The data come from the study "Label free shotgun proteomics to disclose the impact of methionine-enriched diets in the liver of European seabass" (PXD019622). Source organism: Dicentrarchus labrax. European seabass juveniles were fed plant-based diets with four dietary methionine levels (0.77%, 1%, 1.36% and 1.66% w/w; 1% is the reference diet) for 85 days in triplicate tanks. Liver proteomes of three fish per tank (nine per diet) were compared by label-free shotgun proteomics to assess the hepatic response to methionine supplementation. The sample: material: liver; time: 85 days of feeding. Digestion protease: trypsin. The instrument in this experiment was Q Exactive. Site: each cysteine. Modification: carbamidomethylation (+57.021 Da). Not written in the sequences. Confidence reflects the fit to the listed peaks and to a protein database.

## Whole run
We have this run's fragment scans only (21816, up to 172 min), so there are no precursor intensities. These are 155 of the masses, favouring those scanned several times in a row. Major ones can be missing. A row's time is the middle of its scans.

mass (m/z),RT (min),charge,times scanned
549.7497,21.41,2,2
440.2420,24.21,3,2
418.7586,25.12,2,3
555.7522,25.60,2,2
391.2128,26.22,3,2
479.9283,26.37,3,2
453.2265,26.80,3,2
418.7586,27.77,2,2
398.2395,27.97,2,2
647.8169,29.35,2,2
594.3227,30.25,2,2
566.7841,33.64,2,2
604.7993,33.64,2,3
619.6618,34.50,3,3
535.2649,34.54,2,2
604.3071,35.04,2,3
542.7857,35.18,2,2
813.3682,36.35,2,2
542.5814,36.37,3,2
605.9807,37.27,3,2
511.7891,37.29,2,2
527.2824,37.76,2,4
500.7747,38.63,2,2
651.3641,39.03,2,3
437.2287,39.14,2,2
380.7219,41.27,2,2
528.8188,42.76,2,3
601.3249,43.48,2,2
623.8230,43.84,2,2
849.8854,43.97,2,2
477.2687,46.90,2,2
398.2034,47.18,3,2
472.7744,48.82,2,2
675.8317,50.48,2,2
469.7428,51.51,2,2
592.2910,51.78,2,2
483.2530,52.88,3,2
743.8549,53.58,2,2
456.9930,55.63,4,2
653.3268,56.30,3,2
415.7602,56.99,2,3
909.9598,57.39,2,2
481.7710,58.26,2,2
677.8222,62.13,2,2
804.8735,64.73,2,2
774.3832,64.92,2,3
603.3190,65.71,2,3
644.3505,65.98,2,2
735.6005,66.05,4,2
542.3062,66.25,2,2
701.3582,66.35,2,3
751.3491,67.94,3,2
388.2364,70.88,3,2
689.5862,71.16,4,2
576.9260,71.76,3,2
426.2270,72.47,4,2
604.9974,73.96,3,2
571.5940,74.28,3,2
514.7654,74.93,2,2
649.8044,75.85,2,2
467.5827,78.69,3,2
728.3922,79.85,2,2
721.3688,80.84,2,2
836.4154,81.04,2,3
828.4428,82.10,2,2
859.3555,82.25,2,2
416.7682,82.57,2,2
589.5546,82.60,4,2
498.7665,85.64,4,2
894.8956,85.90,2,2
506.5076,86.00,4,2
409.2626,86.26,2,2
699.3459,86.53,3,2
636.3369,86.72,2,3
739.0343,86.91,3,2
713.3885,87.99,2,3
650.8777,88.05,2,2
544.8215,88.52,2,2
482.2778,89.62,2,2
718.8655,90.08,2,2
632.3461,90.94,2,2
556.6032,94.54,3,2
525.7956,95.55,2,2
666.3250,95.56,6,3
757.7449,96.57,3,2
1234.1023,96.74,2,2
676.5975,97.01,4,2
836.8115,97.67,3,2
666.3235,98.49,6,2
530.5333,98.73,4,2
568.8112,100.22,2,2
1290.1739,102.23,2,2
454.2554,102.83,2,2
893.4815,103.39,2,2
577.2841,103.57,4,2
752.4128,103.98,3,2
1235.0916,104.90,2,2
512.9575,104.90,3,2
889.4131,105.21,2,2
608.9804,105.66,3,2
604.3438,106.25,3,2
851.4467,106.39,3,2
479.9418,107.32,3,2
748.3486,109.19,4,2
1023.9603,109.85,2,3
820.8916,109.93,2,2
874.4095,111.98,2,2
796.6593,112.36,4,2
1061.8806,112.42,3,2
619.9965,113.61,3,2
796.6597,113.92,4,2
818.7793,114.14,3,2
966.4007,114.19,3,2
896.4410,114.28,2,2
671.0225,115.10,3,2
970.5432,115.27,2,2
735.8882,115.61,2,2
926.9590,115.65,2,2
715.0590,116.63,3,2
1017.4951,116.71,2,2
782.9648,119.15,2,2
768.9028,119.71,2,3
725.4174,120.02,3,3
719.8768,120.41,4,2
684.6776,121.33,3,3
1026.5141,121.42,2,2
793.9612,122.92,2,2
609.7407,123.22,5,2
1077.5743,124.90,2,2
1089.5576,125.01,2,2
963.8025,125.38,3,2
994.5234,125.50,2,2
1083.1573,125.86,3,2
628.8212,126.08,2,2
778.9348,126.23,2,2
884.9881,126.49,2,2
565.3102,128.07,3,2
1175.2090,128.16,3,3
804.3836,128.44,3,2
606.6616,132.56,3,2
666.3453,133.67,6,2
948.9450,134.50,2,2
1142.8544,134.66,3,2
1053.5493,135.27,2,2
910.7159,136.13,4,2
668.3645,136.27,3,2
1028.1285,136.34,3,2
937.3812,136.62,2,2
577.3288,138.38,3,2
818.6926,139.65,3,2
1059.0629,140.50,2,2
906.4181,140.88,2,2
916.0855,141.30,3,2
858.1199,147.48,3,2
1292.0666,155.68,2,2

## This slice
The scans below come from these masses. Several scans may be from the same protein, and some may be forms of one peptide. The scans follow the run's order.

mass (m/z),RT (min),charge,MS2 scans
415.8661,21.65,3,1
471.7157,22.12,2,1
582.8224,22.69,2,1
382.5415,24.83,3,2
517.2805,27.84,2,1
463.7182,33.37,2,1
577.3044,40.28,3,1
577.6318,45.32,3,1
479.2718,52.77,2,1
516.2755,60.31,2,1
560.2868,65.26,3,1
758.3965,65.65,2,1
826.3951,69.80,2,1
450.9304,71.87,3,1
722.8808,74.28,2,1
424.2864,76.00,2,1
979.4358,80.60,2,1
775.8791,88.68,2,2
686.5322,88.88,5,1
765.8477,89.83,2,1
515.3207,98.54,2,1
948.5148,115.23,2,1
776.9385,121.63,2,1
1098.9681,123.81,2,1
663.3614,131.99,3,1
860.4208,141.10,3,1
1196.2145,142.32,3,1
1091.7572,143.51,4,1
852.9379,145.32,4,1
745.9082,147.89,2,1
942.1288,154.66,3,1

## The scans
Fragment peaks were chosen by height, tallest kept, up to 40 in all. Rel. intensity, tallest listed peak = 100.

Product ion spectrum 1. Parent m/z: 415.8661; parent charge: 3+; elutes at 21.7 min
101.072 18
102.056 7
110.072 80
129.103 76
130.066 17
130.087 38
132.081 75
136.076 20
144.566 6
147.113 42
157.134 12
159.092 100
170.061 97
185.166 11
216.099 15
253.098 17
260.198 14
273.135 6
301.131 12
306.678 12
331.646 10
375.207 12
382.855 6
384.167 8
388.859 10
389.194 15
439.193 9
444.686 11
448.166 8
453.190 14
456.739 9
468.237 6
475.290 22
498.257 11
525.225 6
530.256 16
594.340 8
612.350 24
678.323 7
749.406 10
Match: WM(ox)YHHSQLK 99%
Source protein: Aldo-keto reductase family 7, member A3 (aflatoxin aldehyde reductase) (akr7a3, A0A8P4GHN6)
Fragment ions: 101.072: imm Q, 110.072: imm H, 129.103: y1-H2O, 130.087: y1-NH3, 136.076: imm Y, 147.113: y1, 159.092: imm W, 216.099: internal SQ, 260.198: y2, 273.135: internal YH-CO, 301.131: internal YH, 306.678: y5(2+), 375.207: y6(2+), 448.166: internal M(ox)YH, 456.739: y7(2+), 475.290: y4, 498.257: y8-CH4SO(2+), 525.225: internal YHHS, 530.256: y8(2+), 594.340: y5-H2O, 612.350: y5, 749.406: y6

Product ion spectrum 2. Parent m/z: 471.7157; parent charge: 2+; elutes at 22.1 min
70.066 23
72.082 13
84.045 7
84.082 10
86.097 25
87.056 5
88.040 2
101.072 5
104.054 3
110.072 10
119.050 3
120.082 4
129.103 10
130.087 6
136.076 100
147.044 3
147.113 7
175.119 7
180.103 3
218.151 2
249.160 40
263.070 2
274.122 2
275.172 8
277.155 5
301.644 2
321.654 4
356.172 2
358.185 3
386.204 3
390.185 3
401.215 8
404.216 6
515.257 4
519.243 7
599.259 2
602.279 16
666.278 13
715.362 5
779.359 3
Match: YLM(ox)DEGAK 99%
Source protein: UDP-glucose 6-dehydrogenase (ugdh, A0A8C4ITG8)
Fragment ions: 84.045: imm E-H2O, 84.082: imm K-NH3, 86.097: imm L/I, 88.040: imm D, 104.054: imm M, 129.103: y1-H2O, 130.087: y1-NH3, 136.076: imm Y, 147.113: y1, 218.151: y2, 249.160: a2, 263.070: internal M(ox)D, 275.172: y3, 277.155: b2, 358.185: y7-CH4SO(2+), 386.204: y4-H2O, 390.185: y7(2+), 404.216: y4, 519.243: y5, 602.279: y6-CH4SO, 666.278: y6, 715.362: y7-CH4SO, 779.359: y7

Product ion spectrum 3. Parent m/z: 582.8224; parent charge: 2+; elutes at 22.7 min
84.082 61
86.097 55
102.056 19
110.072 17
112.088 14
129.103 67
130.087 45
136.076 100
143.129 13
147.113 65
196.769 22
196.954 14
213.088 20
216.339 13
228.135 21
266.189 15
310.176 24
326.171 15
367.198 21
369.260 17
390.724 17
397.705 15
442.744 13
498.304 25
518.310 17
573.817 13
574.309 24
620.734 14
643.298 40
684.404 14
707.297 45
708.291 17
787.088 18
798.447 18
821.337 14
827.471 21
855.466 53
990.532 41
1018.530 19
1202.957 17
Match: RIVEVSNGYK 99%
Source protein: UDP-glucose 6-dehydrogenase (ugdh, A0A8C4ITG8)
Fragment ions: 84.082: imm K-NH3, 86.097: imm L/I, 102.056: imm E, 112.088: imm R-NH3, 129.103: y1-H2O, 130.087: y1-NH3, 136.076: imm Y, 147.113: y1, 310.176: y2, 367.198: y3, 369.260: b3, 390.724: b7-H2O(2+), 498.304: b4, 573.817: p-H2O(2+), 574.309: p-NH3(2+), 684.404: b6, 798.447: b7, 827.471: a8, 855.466: b8, 990.532: y9-H2O, 1018.530: b9

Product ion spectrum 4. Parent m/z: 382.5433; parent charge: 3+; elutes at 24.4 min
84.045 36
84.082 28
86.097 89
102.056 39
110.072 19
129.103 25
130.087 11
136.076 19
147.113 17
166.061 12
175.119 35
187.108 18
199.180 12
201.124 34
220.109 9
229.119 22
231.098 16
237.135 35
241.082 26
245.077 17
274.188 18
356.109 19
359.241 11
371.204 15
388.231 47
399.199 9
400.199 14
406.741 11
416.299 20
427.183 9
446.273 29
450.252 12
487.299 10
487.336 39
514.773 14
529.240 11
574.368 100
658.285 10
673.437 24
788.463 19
Match: VEEDVSALRK 99%
Source protein: Annexin (anxa3b, A0A8C4DGW2)
Fragment ions: 84.045: imm E-H2O, 84.082: imm K-NH3, 86.097: imm L/I, 102.056: imm E, 129.103: y1-H2O, 130.087: y1-NH3, 147.113: y1, 187.108: internal VS, 201.124: a2, 229.119: b2, 245.077: internal ED, 416.299: y3, 450.252: y8-H2O(2+), 487.336: y4, 514.773: y9-H2O(2+), 574.368: y5, 673.437: y6, 788.463: y7

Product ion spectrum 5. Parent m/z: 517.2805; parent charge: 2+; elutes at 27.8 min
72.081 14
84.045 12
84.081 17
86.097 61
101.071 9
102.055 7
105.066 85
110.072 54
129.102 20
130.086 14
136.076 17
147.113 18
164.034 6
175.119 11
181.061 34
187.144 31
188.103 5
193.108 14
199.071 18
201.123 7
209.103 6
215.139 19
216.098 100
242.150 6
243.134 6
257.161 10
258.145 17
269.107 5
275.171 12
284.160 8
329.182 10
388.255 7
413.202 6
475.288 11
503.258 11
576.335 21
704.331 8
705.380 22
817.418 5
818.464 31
Match: SQLETSLQK 99%
Source protein: Aldo-keto reductase family 7, member A3 (aflatoxin aldehyde reductase) (akr7a3, A0A8P4GHN6)
Fragment ions: 84.045: imm E-H2O, 84.081: imm K-NH3, 86.097: imm L/I, 101.071: imm Q, 102.055: imm E, 129.102: y1-H2O, 130.086: y1-NH3, 147.113: y1, 188.103: a2, 199.071: b2-NH3, 201.123: internal SL, 215.139: internal LE-CO, 216.098: b2, 242.150: internal QL, 243.134: internal LE, 257.161: y2-H2O, 258.145: y2-NH3, 275.171: y2, 329.182: b3, 388.255: y3, 475.288: y4, 576.335: y5, 705.380: y6, 818.464: y7

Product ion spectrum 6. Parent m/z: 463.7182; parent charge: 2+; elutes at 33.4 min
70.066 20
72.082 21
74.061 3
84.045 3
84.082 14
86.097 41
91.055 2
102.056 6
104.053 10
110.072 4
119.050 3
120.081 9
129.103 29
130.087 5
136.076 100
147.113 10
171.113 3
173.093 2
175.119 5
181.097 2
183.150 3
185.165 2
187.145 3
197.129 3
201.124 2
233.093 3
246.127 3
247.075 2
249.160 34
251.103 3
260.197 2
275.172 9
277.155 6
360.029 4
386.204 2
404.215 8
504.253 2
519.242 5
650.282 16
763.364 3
Compared with scan 2, the neutral mass is about 16.00 Da lighter. Shared peaks include that scan's b2, y1, y3, y4 and y5. Moved by the same mass: that scan's y6 to 650.282, y7 to 763.364.
Match: YLMDEGAK 99%
Source protein: UDP-glucose 6-dehydrogenase (ugdh, A0A8C4ITG8)
Fragment ions: 84.045: imm E-H2O, 84.082: imm K-NH3, 86.097: imm L/I, 102.056: imm E, 104.053: imm M, 129.103: y1-H2O, 130.087: y1-NH3, 136.076: imm Y, 147.113: y1, 201.124: y2-NH3, 247.075: internal MD, 249.160: a2, 275.172: y3, 277.155: b2, 386.204: y4-H2O, 404.215: y4, 519.242: y5, 650.282: y6, 763.364: y7

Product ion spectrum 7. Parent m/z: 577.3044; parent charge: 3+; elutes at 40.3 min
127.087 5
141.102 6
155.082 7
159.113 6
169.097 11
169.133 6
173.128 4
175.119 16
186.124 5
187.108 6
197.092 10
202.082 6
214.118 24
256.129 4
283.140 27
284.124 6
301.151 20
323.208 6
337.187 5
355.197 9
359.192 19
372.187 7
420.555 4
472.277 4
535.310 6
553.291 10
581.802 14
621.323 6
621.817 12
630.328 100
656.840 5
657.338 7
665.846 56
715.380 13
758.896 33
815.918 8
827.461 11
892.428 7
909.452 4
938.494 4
Match: VNSVAPGPVSGTEGFRR 99%
Source protein: Peroxisomal 2,4-dienoyl-CoA reductase [(3E)-enoyl-CoA-producing] (decr2, A0A8C4GJ35)
Fragment ions: 127.087: internal PG-CO, 141.102: internal AP-CO, 155.082: internal PG, 159.113: internal SV-CO, 169.097: internal AP, 175.119: y1, 186.124: a2, 187.108: internal SV, 197.092: b2-NH3, 202.082: internal NS, 214.118: b2, 283.140: b3-H2O, 284.124: b3-NH3, 301.151: b3, 355.197: internal SVAP, 372.187: internal NSVA, 535.310: y4, 553.291: y10(2+), 581.802: y11(2+), 621.323: y12-H2O(2+), 621.817: y12-NH3(2+), 630.328: y12(2+), 656.840: y13-H2O(2+), 657.338: y13-NH3(2+), 665.846: y13(2+), 715.380: y14(2+), 758.896: y15(2+), 815.918: y16(2+), 892.428: y8-NH3, 909.452: y8

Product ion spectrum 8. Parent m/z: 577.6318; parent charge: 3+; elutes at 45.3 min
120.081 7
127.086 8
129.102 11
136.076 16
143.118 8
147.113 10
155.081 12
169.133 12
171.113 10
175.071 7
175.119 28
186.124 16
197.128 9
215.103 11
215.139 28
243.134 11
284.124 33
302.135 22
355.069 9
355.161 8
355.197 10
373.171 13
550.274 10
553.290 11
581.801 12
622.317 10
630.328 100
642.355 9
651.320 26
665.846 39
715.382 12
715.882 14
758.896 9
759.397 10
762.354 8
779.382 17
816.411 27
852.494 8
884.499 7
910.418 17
Against scan 7, the neutral mass is about 0.98 Da heavier. Shared peaks include scan 7's y1, y10(2+), y11(2+), y12(2+), y13(2+), y14(2+) and y15(2+). Shifted by that mass, divided by the ion's charge: scan 7's b2 to 215.103, b3 to 302.135, y16(2+) to 816.411.
Match: VN(deam)SVAPGPVSGTEGFRR 99%
Source protein: Peroxisomal 2,4-dienoyl-CoA reductase [(3E)-enoyl-CoA-producing] (decr2, A0A8C4GJ35)
Fragment ions: 120.081: imm F, 127.086: internal PG-CO, 143.118: internal VA-CO, 155.081: internal PG, 169.133: internal PV-CO, 171.113: internal VA, 175.119: y1, 197.128: internal PV, 215.103: b2, 284.124: b3-H2O, 302.135: b3, 355.197: internal SVAP, 373.171: internal N(deam)SVA, 553.290: y10(2+), 581.801: y11(2+), 630.328: y12(2+), 665.846: y13(2+), 715.382: y14(2+), 715.882: y14(2+) iso1, 758.896: y15(2+), 759.397: y15(2+) iso1, 816.411: y16(2+)

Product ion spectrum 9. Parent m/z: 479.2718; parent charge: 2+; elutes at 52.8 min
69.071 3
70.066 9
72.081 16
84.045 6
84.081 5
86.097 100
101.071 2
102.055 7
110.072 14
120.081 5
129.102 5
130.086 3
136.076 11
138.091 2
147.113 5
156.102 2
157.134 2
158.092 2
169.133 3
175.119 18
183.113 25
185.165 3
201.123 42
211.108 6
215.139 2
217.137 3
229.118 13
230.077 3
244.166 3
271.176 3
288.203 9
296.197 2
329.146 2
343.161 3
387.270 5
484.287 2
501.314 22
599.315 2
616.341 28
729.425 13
Match: EVIDNVIR 99%
Source protein: iodotyrosine deiodinase (iyd, A0A8C4E0C5)
Fragment ions: 72.081: imm V, 84.045: imm E-H2O, 86.097: imm L/I, 102.055: a1, 158.092: y1-NH3, 175.119: y1, 201.123: a2, 211.108: b2-H2O, 229.118: b2, 230.077: internal DN, 271.176: y2-NH3, 288.203: y2, 329.146: internal DNV, 343.161: internal IDN, 387.270: y3, 484.287: y4-NH3, 501.314: y4, 599.315: y5-NH3, 616.341: y5, 729.425: y6

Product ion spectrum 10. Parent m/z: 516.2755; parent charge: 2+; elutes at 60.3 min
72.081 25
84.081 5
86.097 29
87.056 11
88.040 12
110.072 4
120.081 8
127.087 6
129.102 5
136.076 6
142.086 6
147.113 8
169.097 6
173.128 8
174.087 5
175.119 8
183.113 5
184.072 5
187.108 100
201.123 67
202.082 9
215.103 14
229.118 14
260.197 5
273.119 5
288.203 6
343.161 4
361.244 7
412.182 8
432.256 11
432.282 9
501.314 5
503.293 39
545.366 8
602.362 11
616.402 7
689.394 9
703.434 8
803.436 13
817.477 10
Match: DINSVAGSLR 99%
Source protein: W2 domain-containing protein (A0A8P4GCZ6)
Fragment ions: 72.081: imm V, 86.097: imm L/I, 87.056: imm N, 88.040: a1, 169.097: internal SV-H2O, 174.087: internal NS-CO, 175.119: y1, 184.072: internal NS-H2O, 187.108: internal SV, 201.123: a2, 202.082: internal NS, 229.118: b2, 288.203: y2, 343.161: b3, 412.182: b4-H2O, 432.256: y4, 503.293: y5, 602.362: y6, 689.394: y7, 803.436: y8
Apparently also in the isolation window: DVNSAIATIK (2+, m/z 516.29): 147.113: y1, 215.103: b2, 260.197: y2, 361.244: y3, 432.282: y4, 545.366: y5, 616.402: y6, 703.434: y7, 817.477: y8

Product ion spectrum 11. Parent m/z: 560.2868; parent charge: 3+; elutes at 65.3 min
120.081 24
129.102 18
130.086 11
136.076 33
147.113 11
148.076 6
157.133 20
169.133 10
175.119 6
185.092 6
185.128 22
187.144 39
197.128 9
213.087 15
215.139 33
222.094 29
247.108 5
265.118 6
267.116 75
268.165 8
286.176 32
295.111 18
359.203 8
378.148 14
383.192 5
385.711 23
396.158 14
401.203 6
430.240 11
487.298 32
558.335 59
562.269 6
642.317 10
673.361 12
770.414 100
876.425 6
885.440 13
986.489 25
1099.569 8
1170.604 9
Match: MYTLALTDPDAPSRK 99%
Source protein: Phosphatidylethanolamine binding protein 1 (A0A8C4HJV6)
Fragment ions: 129.102: y1-H2O, 130.086: y1-NH3, 136.076: imm Y, 147.113: y1, 157.133: internal LA-CO, 185.092: internal PS, 185.128: internal LA, 187.144: internal TL-CO, 197.128: internal TL-H2O, 213.087: internal DP, 215.139: internal TL, 247.108: internal YT-H2O, 265.118: internal YT, 267.116: a2, 268.165: internal TLA-H2O, 286.176: internal TLA, 295.111: b2, 378.148: b3-H2O, 385.711: y7(2+), 396.158: b3, 401.203: internal ALTD, 487.298: y4, 558.335: y5, 562.269: b5-H2O, 673.361: y6, 770.414: y7, 885.440: y8, 986.489: y9, 1099.569: y10, 1170.604: y11

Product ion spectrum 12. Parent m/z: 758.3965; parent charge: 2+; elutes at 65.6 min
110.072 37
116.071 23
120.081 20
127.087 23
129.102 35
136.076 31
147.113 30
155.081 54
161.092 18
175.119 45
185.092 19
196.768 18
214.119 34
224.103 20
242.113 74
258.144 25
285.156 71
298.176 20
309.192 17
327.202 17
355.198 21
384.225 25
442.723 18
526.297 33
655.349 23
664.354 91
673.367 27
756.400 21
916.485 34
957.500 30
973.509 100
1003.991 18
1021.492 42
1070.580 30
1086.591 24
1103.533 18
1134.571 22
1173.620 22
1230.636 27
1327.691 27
Match: GNLKYFEFQLEK 90%
Source protein: Prolyl 4-hydroxylase subunit alpha-1 (p4ha1b, A0A8C4NSG7)
Fragment ions: 120.081: imm F, 129.102: y1-H2O, 136.076: imm Y, 147.113: y1, 258.144: y2-H2O, 285.156: b3, 664.354: y5, 1103.533: y8, 1327.691: y10-NH3

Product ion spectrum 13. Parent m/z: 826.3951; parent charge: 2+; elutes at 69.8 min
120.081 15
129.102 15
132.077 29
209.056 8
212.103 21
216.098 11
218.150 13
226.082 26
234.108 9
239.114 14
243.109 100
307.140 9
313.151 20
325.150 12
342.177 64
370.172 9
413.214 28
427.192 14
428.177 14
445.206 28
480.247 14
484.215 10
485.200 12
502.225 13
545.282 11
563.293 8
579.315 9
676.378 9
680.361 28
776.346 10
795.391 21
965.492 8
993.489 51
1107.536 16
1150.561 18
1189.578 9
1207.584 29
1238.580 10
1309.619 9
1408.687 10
Match: HTGPGILSMANAGPNTN 90%
Source protein: Peptidyl-prolyl cis-trans isomerase (ppiaa, A0A8P4GLS2)
Fragment ions: 212.103: internal GPG, 216.098: y2-H2O, 234.108: y2, 239.114: b2, 243.109: internal NAG, 313.151: internal PNT, 370.172: internal GPNT, 427.192: y4-H2O, 428.177: y4-NH3, 445.206: y4, 484.215: y5-H2O, 485.200: y5-NH3, 502.225: y5, 545.282: b6-H2O, 563.293: b6, 676.378: b7, 965.492: b10, 1150.561: b12, 1189.578: b13-H2O, 1207.584: b13

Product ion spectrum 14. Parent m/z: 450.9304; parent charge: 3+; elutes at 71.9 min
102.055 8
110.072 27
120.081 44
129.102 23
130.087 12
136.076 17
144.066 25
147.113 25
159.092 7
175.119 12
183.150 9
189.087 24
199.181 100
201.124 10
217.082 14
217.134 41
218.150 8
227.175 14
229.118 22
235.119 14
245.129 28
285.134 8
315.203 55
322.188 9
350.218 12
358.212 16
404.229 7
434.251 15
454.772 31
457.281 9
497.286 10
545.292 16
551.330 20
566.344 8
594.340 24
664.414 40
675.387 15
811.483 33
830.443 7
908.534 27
Match: IIDTPFLVHPAK 99%
Source protein: Prominin 1 b (A0A8C4I9I1)
Fragment ions: 110.072: imm H, 120.081: imm F, 129.102: y1-H2O, 130.087: y1-NH3, 147.113: y1, 189.087: internal DT-CO, 199.181: a2, 201.124: y2-NH3, 217.082: internal DT, 217.134: internal PF-CO, 218.150: y2, 227.175: b2, 229.118: internal ID, 235.119: internal HP, 245.129: internal PF, 315.203: y3, 350.218: internal LVH, 358.212: internal PFL, 434.251: y4-H2O, 454.772: y8(2+), 457.281: internal PFLV, 497.286: internal FLVH, 551.330: y5, 594.340: internal PFLVH, 664.414: y6, 811.483: y7, 908.534: y8

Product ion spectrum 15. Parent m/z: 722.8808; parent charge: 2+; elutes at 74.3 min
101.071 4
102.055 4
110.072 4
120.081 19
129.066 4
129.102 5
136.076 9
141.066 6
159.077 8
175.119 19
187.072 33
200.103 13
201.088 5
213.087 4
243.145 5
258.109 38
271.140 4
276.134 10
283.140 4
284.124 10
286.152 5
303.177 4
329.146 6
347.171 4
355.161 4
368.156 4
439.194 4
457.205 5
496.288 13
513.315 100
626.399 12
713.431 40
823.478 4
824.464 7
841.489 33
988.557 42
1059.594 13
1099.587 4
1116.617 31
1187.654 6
Match: GEAAGAFQSIPLQR 99%
Source protein: Peroxisomal 2,4-dienoyl-CoA reductase [(3E)-enoyl-CoA-producing] (decr2, A0A8C4GJ35)
Fragment ions: 101.071: imm Q, 102.055: imm E, 120.081: imm F, 129.066: internal AG, 159.077: a2, 175.119: y1, 187.072: b2, 200.103: internal AAG, 201.088: internal EA, 258.109: b3, 271.140: internal AAGA, 276.134: internal FQ, 286.152: y2-NH3, 303.177: y2, 329.146: b4, 347.171: internal AFQ, 368.156: b5-H2O, 439.194: b6-H2O, 457.205: b6, 496.288: y4-NH3, 513.315: y4, 626.399: y5, 713.431: y6, 823.478: y7-H2O, 824.464: y7-NH3, 841.489: y7, 988.557: y8, 1059.594: y9, 1099.587: y10-NH3, 1116.617: y10, 1187.654: y11

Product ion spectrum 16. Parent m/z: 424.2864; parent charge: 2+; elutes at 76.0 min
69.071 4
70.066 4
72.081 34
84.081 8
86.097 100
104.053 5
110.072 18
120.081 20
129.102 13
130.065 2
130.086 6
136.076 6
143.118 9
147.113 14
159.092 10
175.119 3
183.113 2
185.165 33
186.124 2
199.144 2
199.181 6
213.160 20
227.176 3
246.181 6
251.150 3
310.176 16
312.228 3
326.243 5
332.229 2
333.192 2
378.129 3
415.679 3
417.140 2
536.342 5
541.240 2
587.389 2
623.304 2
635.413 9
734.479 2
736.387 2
Match: IVVLLYK 98%
Source protein: W2 domain-containing protein (A0A8P4GCZ6)
Fragment ions: 72.081: imm V, 84.081: imm K-NH3, 86.097: imm L/I, 129.102: y1-H2O, 130.086: y1-NH3, 136.076: imm Y, 147.113: y1, 185.165: a2, 199.144: internal VV, 199.181: internal LL-CO, 213.160: b2, 227.176: internal LL, 310.176: y2, 312.228: b3, 326.243: internal VLL, 536.342: y4, 635.413: y5, 734.479: y6

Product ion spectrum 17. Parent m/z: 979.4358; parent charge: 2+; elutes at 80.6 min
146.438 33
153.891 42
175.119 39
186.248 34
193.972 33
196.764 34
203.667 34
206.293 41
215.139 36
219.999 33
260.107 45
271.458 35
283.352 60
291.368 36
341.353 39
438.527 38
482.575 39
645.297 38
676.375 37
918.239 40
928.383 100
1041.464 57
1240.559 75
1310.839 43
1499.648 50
Match: ELSEMQAQLAEECTYR 90%
Source protein: Rho-associated protein kinase (rock1, A0A8C4ERE8)
Fragment ions: 175.119: y1, 215.139: a2, 928.383: y7, 1041.464: y8, 1240.559: y10, 1499.648: y12

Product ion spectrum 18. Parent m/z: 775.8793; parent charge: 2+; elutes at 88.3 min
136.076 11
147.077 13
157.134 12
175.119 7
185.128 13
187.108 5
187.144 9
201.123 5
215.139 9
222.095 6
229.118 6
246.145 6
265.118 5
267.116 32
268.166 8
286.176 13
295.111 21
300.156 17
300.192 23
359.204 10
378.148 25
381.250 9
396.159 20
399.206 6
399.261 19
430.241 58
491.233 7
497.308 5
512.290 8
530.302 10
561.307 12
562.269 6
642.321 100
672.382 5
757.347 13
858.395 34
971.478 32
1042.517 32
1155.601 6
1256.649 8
Relative to scan 11, the neutral mass is about 128.09 Da lighter. Shared peaks include scan 11's b2 and b3. Moved by the same mass: scan 11's y4 to 359.204 (y3 here), y5 to 430.241 (y4 here), y7 to 642.321 (y6 here), y8 to 757.347 (y7 here), y9 to 858.395 (y8 here).
Match: MYTLALTDPDAPSR 99%
Source protein: Phosphatidylethanolamine binding protein 1 (A0A8C4HJV6)
Fragment ions: 136.076: imm Y, 157.134: internal LA-CO, 175.119: y1, 185.128: internal LA, 187.144: internal TL-CO, 215.139: internal TL, 265.118: internal YT, 267.116: a2, 268.166: internal TLA-H2O, 286.176: internal TLA, 295.111: b2, 359.204: y3, 378.148: b3-H2O, 396.159: b3, 399.261: internal TLAL, 430.241: y4, 491.233: b4-H2O, 562.269: b5-H2O, 642.321: y6, 757.347: y7, 858.395: y8, 971.478: y9, 1042.517: y10, 1155.601: y11, 1256.649: y12

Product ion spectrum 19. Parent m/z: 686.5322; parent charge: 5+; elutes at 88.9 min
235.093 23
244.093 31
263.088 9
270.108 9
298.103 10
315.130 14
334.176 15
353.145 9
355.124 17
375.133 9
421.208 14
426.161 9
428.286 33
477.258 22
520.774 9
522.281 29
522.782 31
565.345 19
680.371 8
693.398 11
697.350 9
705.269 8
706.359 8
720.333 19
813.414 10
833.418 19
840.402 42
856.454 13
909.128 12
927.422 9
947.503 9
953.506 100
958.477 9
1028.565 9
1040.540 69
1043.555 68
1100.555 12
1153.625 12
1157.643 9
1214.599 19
Match: MMQDAGAPDGTLNVIHGQHAAVNFICDHPAIK 90%
Source protein: Methylmalonate-semialdehyde/malonate-semialdehyde dehydrogenase [acylating], mitochondrial (A0A8C4EXU7)
Fragment ions: 235.093: a2, 244.093: internal DAG, 263.088: b2, 270.108: internal PDG, 315.130: internal QDA, 375.133: internal MQD, 428.286: y4, 565.345: y5, 680.371: y6, 705.269: b7, 840.402: y7, 1100.555: y9, 1214.599: y10
Apparently also in the isolation window: GYISPYFINTAK (2+, m/z 687.36): 334.176: b3, 421.208: b4, 856.454: y7, 953.506: y8, 1040.540: y9, 1153.625: y10

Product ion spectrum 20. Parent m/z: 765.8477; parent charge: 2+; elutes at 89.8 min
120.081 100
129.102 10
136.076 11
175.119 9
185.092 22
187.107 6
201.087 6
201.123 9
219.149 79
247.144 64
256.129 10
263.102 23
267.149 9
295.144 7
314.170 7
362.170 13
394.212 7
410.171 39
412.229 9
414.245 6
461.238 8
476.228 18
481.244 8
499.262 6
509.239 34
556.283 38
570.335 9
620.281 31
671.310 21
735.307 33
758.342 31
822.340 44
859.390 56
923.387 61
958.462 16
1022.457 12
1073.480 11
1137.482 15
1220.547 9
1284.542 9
Match: VFFDVTSN(deam)GSPM(ox)GR 98%
Source protein: Peptidyl-prolyl cis-trans isomerase (ppiaa, A0A8P4GLS2)
Fragment ions: 120.081: imm F, 175.119: y1, 185.092: internal SP, 201.123: internal VT, 219.149: a2, 247.144: b2, 263.102: internal FD, 267.149: internal FF-CO, 295.144: internal FF, 362.170: internal FDV, 394.212: b3, 410.171: internal FFD, 412.229: y4-CH4SO, 476.228: y4, 481.244: a4, 499.262: y5-CH4SO, 509.239: b4, 556.283: y6-CH4SO, 620.281: y6, 671.310: y7-CH4SO, 735.307: y7, 758.342: y8-CH4SO, 822.340: y8, 859.390: y9-CH4SO, 923.387: y9, 958.462: y10-CH4SO, 1022.457: y10, 1073.480: y11-CH4SO, 1137.482: y11, 1220.547: y12-CH4SO, 1284.542: y12

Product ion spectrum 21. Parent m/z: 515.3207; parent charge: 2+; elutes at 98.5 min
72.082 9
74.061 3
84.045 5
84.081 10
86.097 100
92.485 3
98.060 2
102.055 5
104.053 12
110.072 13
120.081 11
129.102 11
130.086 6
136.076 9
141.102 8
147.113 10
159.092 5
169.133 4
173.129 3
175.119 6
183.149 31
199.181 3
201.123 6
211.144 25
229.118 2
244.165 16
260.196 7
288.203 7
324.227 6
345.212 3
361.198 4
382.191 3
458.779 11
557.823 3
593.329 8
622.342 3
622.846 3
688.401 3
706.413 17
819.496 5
Match: IPLLTFTPK 99%
Source protein: Sialidase-1 (A0A8C4E6P1)
Fragment ions: 74.061: imm T, 84.081: imm K-NH3, 86.097: imm L/I, 120.081: imm F, 129.102: y1-H2O, 130.086: y1-NH3, 147.113: y1, 183.149: a2, 211.144: b2, 244.165: y2, 324.227: b3, 345.212: y3, 458.779: y8(2+), 593.329: y5, 688.401: y6-H2O, 706.413: y6, 819.496: y7

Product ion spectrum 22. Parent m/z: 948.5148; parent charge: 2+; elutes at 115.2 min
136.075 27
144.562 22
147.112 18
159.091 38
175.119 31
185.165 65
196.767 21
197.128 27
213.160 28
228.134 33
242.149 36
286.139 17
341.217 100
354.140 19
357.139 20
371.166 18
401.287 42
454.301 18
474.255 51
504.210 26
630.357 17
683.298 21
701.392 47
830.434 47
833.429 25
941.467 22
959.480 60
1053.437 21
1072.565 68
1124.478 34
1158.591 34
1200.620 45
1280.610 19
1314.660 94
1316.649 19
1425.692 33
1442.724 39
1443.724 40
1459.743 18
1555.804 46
Match: IVQLQNQLEEANDLLR 99%
Source protein: Rho-associated protein kinase (rock1, A0A8C4ERE8)
Fragment ions: 175.119: y1, 185.165: a2, 213.160: b2, 228.134: internal VQ, 242.149: internal QL, 341.217: b3, 371.166: internal QNQ, 401.287: y3, 454.301: b4, 630.357: y5, 701.392: y6, 830.434: y7, 833.429: y14-H2O(2+), 941.467: y8-H2O, 959.480: y8, 1072.565: y9, 1200.620: y10, 1314.660: y11, 1425.692: y12-NH3, 1442.724: y12, 1443.724: y12 iso1, 1555.804: y13

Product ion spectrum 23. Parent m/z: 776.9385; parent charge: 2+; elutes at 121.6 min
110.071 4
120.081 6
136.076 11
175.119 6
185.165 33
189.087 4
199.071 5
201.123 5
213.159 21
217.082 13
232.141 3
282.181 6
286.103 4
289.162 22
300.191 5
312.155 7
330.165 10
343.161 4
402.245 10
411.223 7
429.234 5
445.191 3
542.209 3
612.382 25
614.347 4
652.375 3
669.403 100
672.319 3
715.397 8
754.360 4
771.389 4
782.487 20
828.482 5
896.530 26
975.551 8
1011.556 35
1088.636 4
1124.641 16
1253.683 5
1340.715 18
Match: VLSELDNIGPLLGGR 99%
Source protein: Prominin 1 b (A0A8C4I9I1)
Fragment ions: 175.119: y1, 185.165: a2, 201.123: internal LS, 213.159: b2, 232.141: y2, 282.181: b3-H2O, 289.162: y3, 300.191: b3, 312.155: internal LSE-H2O, 330.165: internal LSE, 343.161: internal LDN, 402.245: y4, 411.223: b4-H2O, 429.234: b4, 445.191: internal SELD, 612.382: y6, 652.375: y7-NH3, 669.403: y7, 754.360: b7-NH3, 771.389: b7, 782.487: y8, 896.530: y9, 1011.556: y10, 1124.641: y11, 1253.683: y12, 1340.715: y13
Apparently also in the isolation window: DTSYLFITGPDVVK (2+, m/z 777.91): 217.082: b2, 614.347: y6, 715.397: y7, 828.482: y8, 975.551: y9, 1088.636: y10

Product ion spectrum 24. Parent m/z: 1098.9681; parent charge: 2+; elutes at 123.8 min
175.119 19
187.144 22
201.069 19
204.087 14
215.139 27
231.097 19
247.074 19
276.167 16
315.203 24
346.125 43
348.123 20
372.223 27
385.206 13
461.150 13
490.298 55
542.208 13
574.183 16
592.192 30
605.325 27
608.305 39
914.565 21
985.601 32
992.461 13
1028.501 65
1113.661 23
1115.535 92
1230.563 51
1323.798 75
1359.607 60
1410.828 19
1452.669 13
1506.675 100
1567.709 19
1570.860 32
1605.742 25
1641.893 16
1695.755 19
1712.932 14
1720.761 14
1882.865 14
Match: MDTEDVFEDSPYYDTLTR 99%
Source protein: Prominin 1 b (A0A8C4I9I1)
Fragment ions: 175.119: y1, 187.144: internal TL-CO, 215.139: internal TL, 231.097: internal TE, 247.074: b2, 276.167: y2, 346.125: internal DTE, 348.123: b3, 372.223: y3-NH3, 461.150: internal DTED, 490.298: y4, 574.183: b5-H2O, 592.192: b5, 605.325: y5, 1028.501: y8, 1115.535: y9, 1230.563: y10, 1359.607: y11, 1506.675: y12, 1605.742: y13, 1720.761: y14

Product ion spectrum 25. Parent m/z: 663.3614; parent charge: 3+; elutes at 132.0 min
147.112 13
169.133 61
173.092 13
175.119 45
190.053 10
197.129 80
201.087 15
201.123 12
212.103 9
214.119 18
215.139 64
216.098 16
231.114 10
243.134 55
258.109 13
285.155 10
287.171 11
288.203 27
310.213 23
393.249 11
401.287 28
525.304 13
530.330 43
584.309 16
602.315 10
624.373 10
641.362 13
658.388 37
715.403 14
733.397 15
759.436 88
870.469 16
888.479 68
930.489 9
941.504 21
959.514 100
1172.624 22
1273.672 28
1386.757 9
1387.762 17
Match: ELYPVITGGVAETQELLR 99%
Source protein: Aldehyde dehydrogenase (aldh3a2b, A0A8C4D9G3)
Fragment ions: 169.133: internal PV-CO, 173.092: internal AE-CO, 175.119: y1, 197.129: internal PV, 201.087: internal AE, 214.119: internal GGV, 215.139: a2, 216.098: internal TGG, 243.134: b2, 258.109: internal QE, 285.155: internal GGVA, 288.203: y2, 310.213: internal PVI, 401.287: y3, 525.304: internal PVITGG, 530.330: y4, 584.309: b5-H2O, 602.315: b5, 641.362: y5-NH3, 658.388: y5, 715.403: b6, 759.436: y6, 870.469: y7-H2O, 888.479: y7, 930.489: b9, 941.504: y8-H2O, 959.514: y8, 1172.624: y11, 1273.672: y12, 1386.757: y13

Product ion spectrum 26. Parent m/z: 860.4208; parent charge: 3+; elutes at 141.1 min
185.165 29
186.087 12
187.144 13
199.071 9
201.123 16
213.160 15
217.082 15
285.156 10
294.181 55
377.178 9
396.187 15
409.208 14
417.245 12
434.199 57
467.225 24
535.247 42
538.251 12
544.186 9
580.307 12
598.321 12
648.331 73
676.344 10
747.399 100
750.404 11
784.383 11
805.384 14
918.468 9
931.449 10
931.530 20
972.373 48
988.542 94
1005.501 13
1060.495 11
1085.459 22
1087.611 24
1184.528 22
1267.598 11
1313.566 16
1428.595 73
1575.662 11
Match: EVGQALDAFETDSEVGAIVITGSDR 99%
Source protein: Enoyl-CoA hydratase, mitochondrial (echs1, A0A8C4DBT5)
Fragment ions: 185.165: internal IV-CO, 186.087: internal GQ, 199.071: internal TD-H2O, 201.123: a2, 213.160: internal IV, 217.082: internal TD, 285.156: internal VGQ, 377.178: y3, 396.187: b4-H2O, 434.199: y4, 467.225: b5-H2O, 535.247: y5, 580.307: b6-H2O, 598.321: b6, 648.331: y6, 747.399: y7, 784.383: b8, 931.449: b9, 988.542: y10, 1060.495: b10, 1087.611: y11

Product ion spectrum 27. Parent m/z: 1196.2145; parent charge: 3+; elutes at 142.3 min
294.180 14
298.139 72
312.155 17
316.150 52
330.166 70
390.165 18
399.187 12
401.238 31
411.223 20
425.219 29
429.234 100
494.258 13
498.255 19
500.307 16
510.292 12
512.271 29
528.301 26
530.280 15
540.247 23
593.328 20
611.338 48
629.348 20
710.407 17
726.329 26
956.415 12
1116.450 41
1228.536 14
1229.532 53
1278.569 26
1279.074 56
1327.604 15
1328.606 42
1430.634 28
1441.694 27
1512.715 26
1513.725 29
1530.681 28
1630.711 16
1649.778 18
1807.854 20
Match: VSELVTVTSDPYEACQSAHALVICTEWDMFK 90%
Source protein: UDP-glucose 6-dehydrogenase (ugdh, A0A8C4ITG8)
Fragment ions: 294.180: y2, 298.139: b3-H2O, 312.155: internal SEL-H2O, 316.150: b3, 330.166: internal SEL, 390.165: internal PYE, 401.238: a4, 411.223: b4-H2O, 425.219: y3, 429.234: b4, 500.307: a5, 510.292: b5-H2O, 528.301: b5, 540.247: y4, 611.338: b6-H2O, 629.348: b6, 710.407: b7-H2O, 726.329: y5, 956.415: y7, 1116.450: y8, 1229.532: y9, 1278.569: y21(2+), 1279.074: y21(2+) iso1, 1328.606: y10, 1441.694: y11, 1512.715: y12, 1513.725: y12 iso1, 1649.778: y13, 1807.854: y15

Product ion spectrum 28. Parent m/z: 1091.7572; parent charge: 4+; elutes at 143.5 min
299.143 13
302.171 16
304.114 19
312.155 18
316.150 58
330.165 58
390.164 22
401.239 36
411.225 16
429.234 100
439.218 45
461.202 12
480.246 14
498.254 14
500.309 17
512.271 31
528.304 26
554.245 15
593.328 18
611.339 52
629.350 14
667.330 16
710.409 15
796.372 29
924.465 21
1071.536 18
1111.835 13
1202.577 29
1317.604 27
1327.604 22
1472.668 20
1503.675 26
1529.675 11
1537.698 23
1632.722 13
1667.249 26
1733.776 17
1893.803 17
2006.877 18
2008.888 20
Against scan 27, the neutral mass is about 777.38 Da heavier. Shared peaks include that scan's b3, b4, b5 and b6. Shifted by that mass: that scan's y2 to 1071.536 (y8 here), y3 to 1202.577 (y9 here), y4 to 1317.604 (y10 here), y5 to 1503.675 (y11 here), y7 to 1733.776 (y13 here).
Match: VSELVTVTSDPYEACQSAHALVICTEWDMFKELDYEK 98%
Source protein: UDP-glucose 6-dehydrogenase (ugdh, A0A8C4ITG8)
Fragment ions: 302.171: internal TVT, 304.114: internal TSD, 312.155: internal SEL-H2O, 316.150: b3, 330.165: internal SEL, 390.164: internal PYE, 401.239: a4, 411.225: b4-H2O, 429.234: b4, 439.218: y3, 461.202: internal PYEA, 500.309: a5, 528.304: b5, 554.245: y4, 611.339: b6-H2O, 629.350: b6, 667.330: y5, 710.409: b7-H2O, 796.372: y6, 924.465: y7, 1071.536: y8, 1111.835: y27(3+), 1202.577: y9, 1317.604: y10, 1472.668: y24(2+), 1503.675: y11, 1632.722: y12, 1667.249: y27(2+), 1733.776: y13, 1893.803: y14, 2006.877: y15

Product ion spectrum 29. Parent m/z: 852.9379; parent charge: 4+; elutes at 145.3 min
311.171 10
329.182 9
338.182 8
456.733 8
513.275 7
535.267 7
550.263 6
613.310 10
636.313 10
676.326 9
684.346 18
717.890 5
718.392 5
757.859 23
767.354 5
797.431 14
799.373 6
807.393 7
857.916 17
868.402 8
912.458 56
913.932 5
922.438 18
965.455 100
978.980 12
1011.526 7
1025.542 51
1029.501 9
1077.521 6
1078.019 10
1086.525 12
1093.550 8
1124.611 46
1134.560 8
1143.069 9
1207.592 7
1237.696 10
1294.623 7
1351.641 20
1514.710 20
Match: LSHFQAIDLVLNTLETVYGSNKPTMTSAAMR 99%
Source protein: Aldo-keto reductase family 7, member A3 (aflatoxin aldehyde reductase) (akr7a3, A0A8P4GHN6)
Fragment ions: 311.171: internal LNT-H2O, 329.182: internal LNT, 338.182: b3, 456.733: b8(2+), 513.275: b9(2+), 535.267: y5, 613.310: b5, 636.313: y6, 676.326: y13(2+), 684.346: b6, 717.890: b13-H2O(2+), 718.392: b13-H2O(2+) iso1, 757.859: y14(2+), 767.354: y7, 797.431: b7, 807.393: y15(2+), 857.916: y16(2+), 868.402: y8, 912.458: b8, 913.932: y17-NH3(2+), 922.438: y17(2+), 965.455: y9, 978.980: y18(2+), 1011.526: b28(3+), 1025.542: b9, 1029.501: y19(2+), 1077.521: y20-H2O(2+), 1078.019: y20-NH3(2+), 1086.525: y20(2+), 1093.550: y10, 1124.611: b10, 1134.560: y21-NH3(2+), 1143.069: y21(2+), 1207.592: y11, 1237.696: b11, 1294.623: y12, 1351.641: y13, 1514.710: y14

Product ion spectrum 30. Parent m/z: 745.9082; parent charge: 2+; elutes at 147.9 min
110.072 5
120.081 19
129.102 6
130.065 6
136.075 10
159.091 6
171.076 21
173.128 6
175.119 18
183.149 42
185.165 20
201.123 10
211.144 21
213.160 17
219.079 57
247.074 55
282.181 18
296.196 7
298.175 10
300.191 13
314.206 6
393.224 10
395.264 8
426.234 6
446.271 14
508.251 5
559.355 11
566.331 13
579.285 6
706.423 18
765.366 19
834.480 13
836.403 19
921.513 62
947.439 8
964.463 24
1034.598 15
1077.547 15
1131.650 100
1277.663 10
Match: DMIPLSQFISALR 99%
Source protein: glutaminase (LOC127376777, A0A8C4INE8)
Fragment ions: 120.081: imm F, 173.128: internal LS-CO, 175.119: y1, 183.149: internal IP-CO, 201.123: internal LS, 211.144: internal IP, 219.079: a2, 247.074: b2, 298.175: internal PLS, 426.234: internal PLSQ, 446.271: y4, 559.355: y5, 566.331: y10(2+), 706.423: y6, 834.480: y7, 921.513: y8, 1034.598: y9, 1131.650: y10
Apparently also in the isolation window: VLSLIQAWADAFR (2+, m/z 745.41): 213.160: b2, 300.191: b3, 393.224: y3, 508.251: y4, 579.285: y5, 765.366: y6, 836.403: y7, 964.463: y8, 1077.547: y9, 1277.663: y11

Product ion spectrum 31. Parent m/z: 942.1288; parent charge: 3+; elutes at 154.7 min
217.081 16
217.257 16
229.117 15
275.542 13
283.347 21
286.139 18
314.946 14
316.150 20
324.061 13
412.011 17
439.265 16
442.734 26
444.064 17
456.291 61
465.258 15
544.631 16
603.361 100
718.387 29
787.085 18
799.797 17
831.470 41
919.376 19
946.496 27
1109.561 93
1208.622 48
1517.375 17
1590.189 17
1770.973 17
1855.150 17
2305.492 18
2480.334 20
Match: SEVNTDCLLDGLDALVYDLDFPALR 90%
Source protein: Rho-associated protein kinase (rock1, A0A8C4ERE8)
Fragment ions: 217.081: b2, 229.117: internal EV, 286.139: internal LDG, 316.150: b3, 439.265: y4-NH3, 456.291: y4, 603.361: y5, 718.387: y6, 831.470: y7, 919.376: b8, 946.496: y8, 1109.561: y9, 1208.622: y10

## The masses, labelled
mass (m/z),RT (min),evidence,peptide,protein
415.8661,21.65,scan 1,WM(ox)YHHSQLK,akr7a3
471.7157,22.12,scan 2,YLM(ox)DEGAK,ugdh
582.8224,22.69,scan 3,RIVEVSNGYK,ugdh
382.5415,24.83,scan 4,VEEDVSALRK,anxa3b
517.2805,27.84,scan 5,SQLETSLQK,akr7a3
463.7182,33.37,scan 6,YLMDEGAK,ugdh
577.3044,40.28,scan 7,VNSVAPGPVSGTEGFRR,decr2
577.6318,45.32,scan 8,VN(deam)SVAPGPVSGTEGFRR,decr2
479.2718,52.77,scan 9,EVIDNVIR,iyd
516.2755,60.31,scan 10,DINSVAGSLR,W2 domain-containing protein (A0A8P4GCZ6)
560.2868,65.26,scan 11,MYTLALTDPDAPSRK,Phosphatidylethanolamine binding protein 1 (A0A8C4HJV6)
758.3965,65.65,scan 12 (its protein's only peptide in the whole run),GNLKYFEFQLEK,p4ha1b (rests on one peptide)
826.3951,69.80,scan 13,HTGPGILSMANAGPNTN,ppiaa
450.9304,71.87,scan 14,IIDTPFLVHPAK,Prominin 1 b (A0A8C4I9I1)
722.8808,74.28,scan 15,GEAAGAFQSIPLQR,decr2
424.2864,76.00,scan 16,IVVLLYK,W2 domain-containing protein (A0A8P4GCZ6)
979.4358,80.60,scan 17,ELSEMQAQLAEECTYR,rock1
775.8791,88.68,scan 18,MYTLALTDPDAPSR,Phosphatidylethanolamine binding protein 1 (A0A8C4HJV6)
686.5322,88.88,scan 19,MMQDAGAPDGTLNVIHGQHAAVNFICDHPAIK,"Methylmalonate-semialdehyde/malonate-semialdehyde dehydrogenase [acylating], mitochondrial (A0A8C4EXU7)"
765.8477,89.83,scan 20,VFFDVTSN(deam)GSPM(ox)GR,ppiaa
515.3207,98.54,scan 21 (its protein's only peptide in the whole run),IPLLTFTPK,Sialidase-1 (A0A8C4E6P1) (rests on one peptide)
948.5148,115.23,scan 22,IVQLQNQLEEANDLLR,rock1
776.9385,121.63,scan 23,VLSELDNIGPLLGGR,Prominin 1 b (A0A8C4I9I1)
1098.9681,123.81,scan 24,MDTEDVFEDSPYYDTLTR,Prominin 1 b (A0A8C4I9I1)
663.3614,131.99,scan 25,ELYPVITGGVAETQELLR,aldh3a2b
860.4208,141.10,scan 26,EVGQALDAFETDSEVGAIVITGSDR,echs1
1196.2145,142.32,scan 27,VSELVTVTSDPYEACQSAHALVICTEWDMFK,ugdh
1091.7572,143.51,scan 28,VSELVTVTSDPYEACQSAHALVICTEWDMFKELDYEK,ugdh
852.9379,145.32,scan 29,LSHFQAIDLVLNTLETVYGSNKPTMTSAAMR,akr7a3
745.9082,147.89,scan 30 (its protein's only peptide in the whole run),DMIPLSQFISALR,glutaminase (A0A8C4INE8) (rests on one peptide)
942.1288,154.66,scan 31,SEVNTDCLLDGLDALVYDLDFPALR,rock1

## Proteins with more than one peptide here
- Scans 1, 5 and 29: 3 peptides of Aldo-keto reductase family 7, member A3 (aflatoxin aldehyde reductase) (akr7a3, A0A8P4GHN6). These scans cover residues 120-128 and 266-305 of its 358 residues.
- Scans 2, 3, 6, 27 and 28: 4 peptides of UDP-glucose 6-dehydrogenase (ugdh, A0A8C4ITG8). These scans cover residues 115-124, 356-363 and 393-429 of its 496 residues.
- Scans 7, 8 and 15: 2 peptides of Peroxisomal 2,4-dienoyl-CoA reductase [(3E)-enoyl-CoA-producing] (decr2, A0A8C4GJ35). These scans cover residues 210-226 and 232-245 of its 300 residues.
- Scans 10 and 16: 2 peptides of W2 domain-containing protein (A0A8P4GCZ6). These scans cover residues 275-284 and 439-445 of its 500 residues.
- Scans 11 and 18: 2 peptides of Phosphatidylethanolamine binding protein 1 (A0A8C4HJV6). These scans cover residues 63-77 of its 188 residues.
- Scans 13 and 20: 2 peptides of Peptidyl-prolyl cis-trans isomerase (ppiaa, A0A8P4GLS2). These scans cover residues 6-19 and 92-108 of its 165 residues.
- Scans 14, 23 and 24: 3 peptides of Prominin 1 b (A0A8C4I9I1). These scans cover residues 245-259, 546-557 and 841-858 of its 870 residues.
- Scans 17, 22 and 31: 3 peptides of Rho-associated protein kinase (rock1, A0A8C4ERE8). These scans cover residues 23-47, 545-560 and 1067-1082 of its 1381 residues.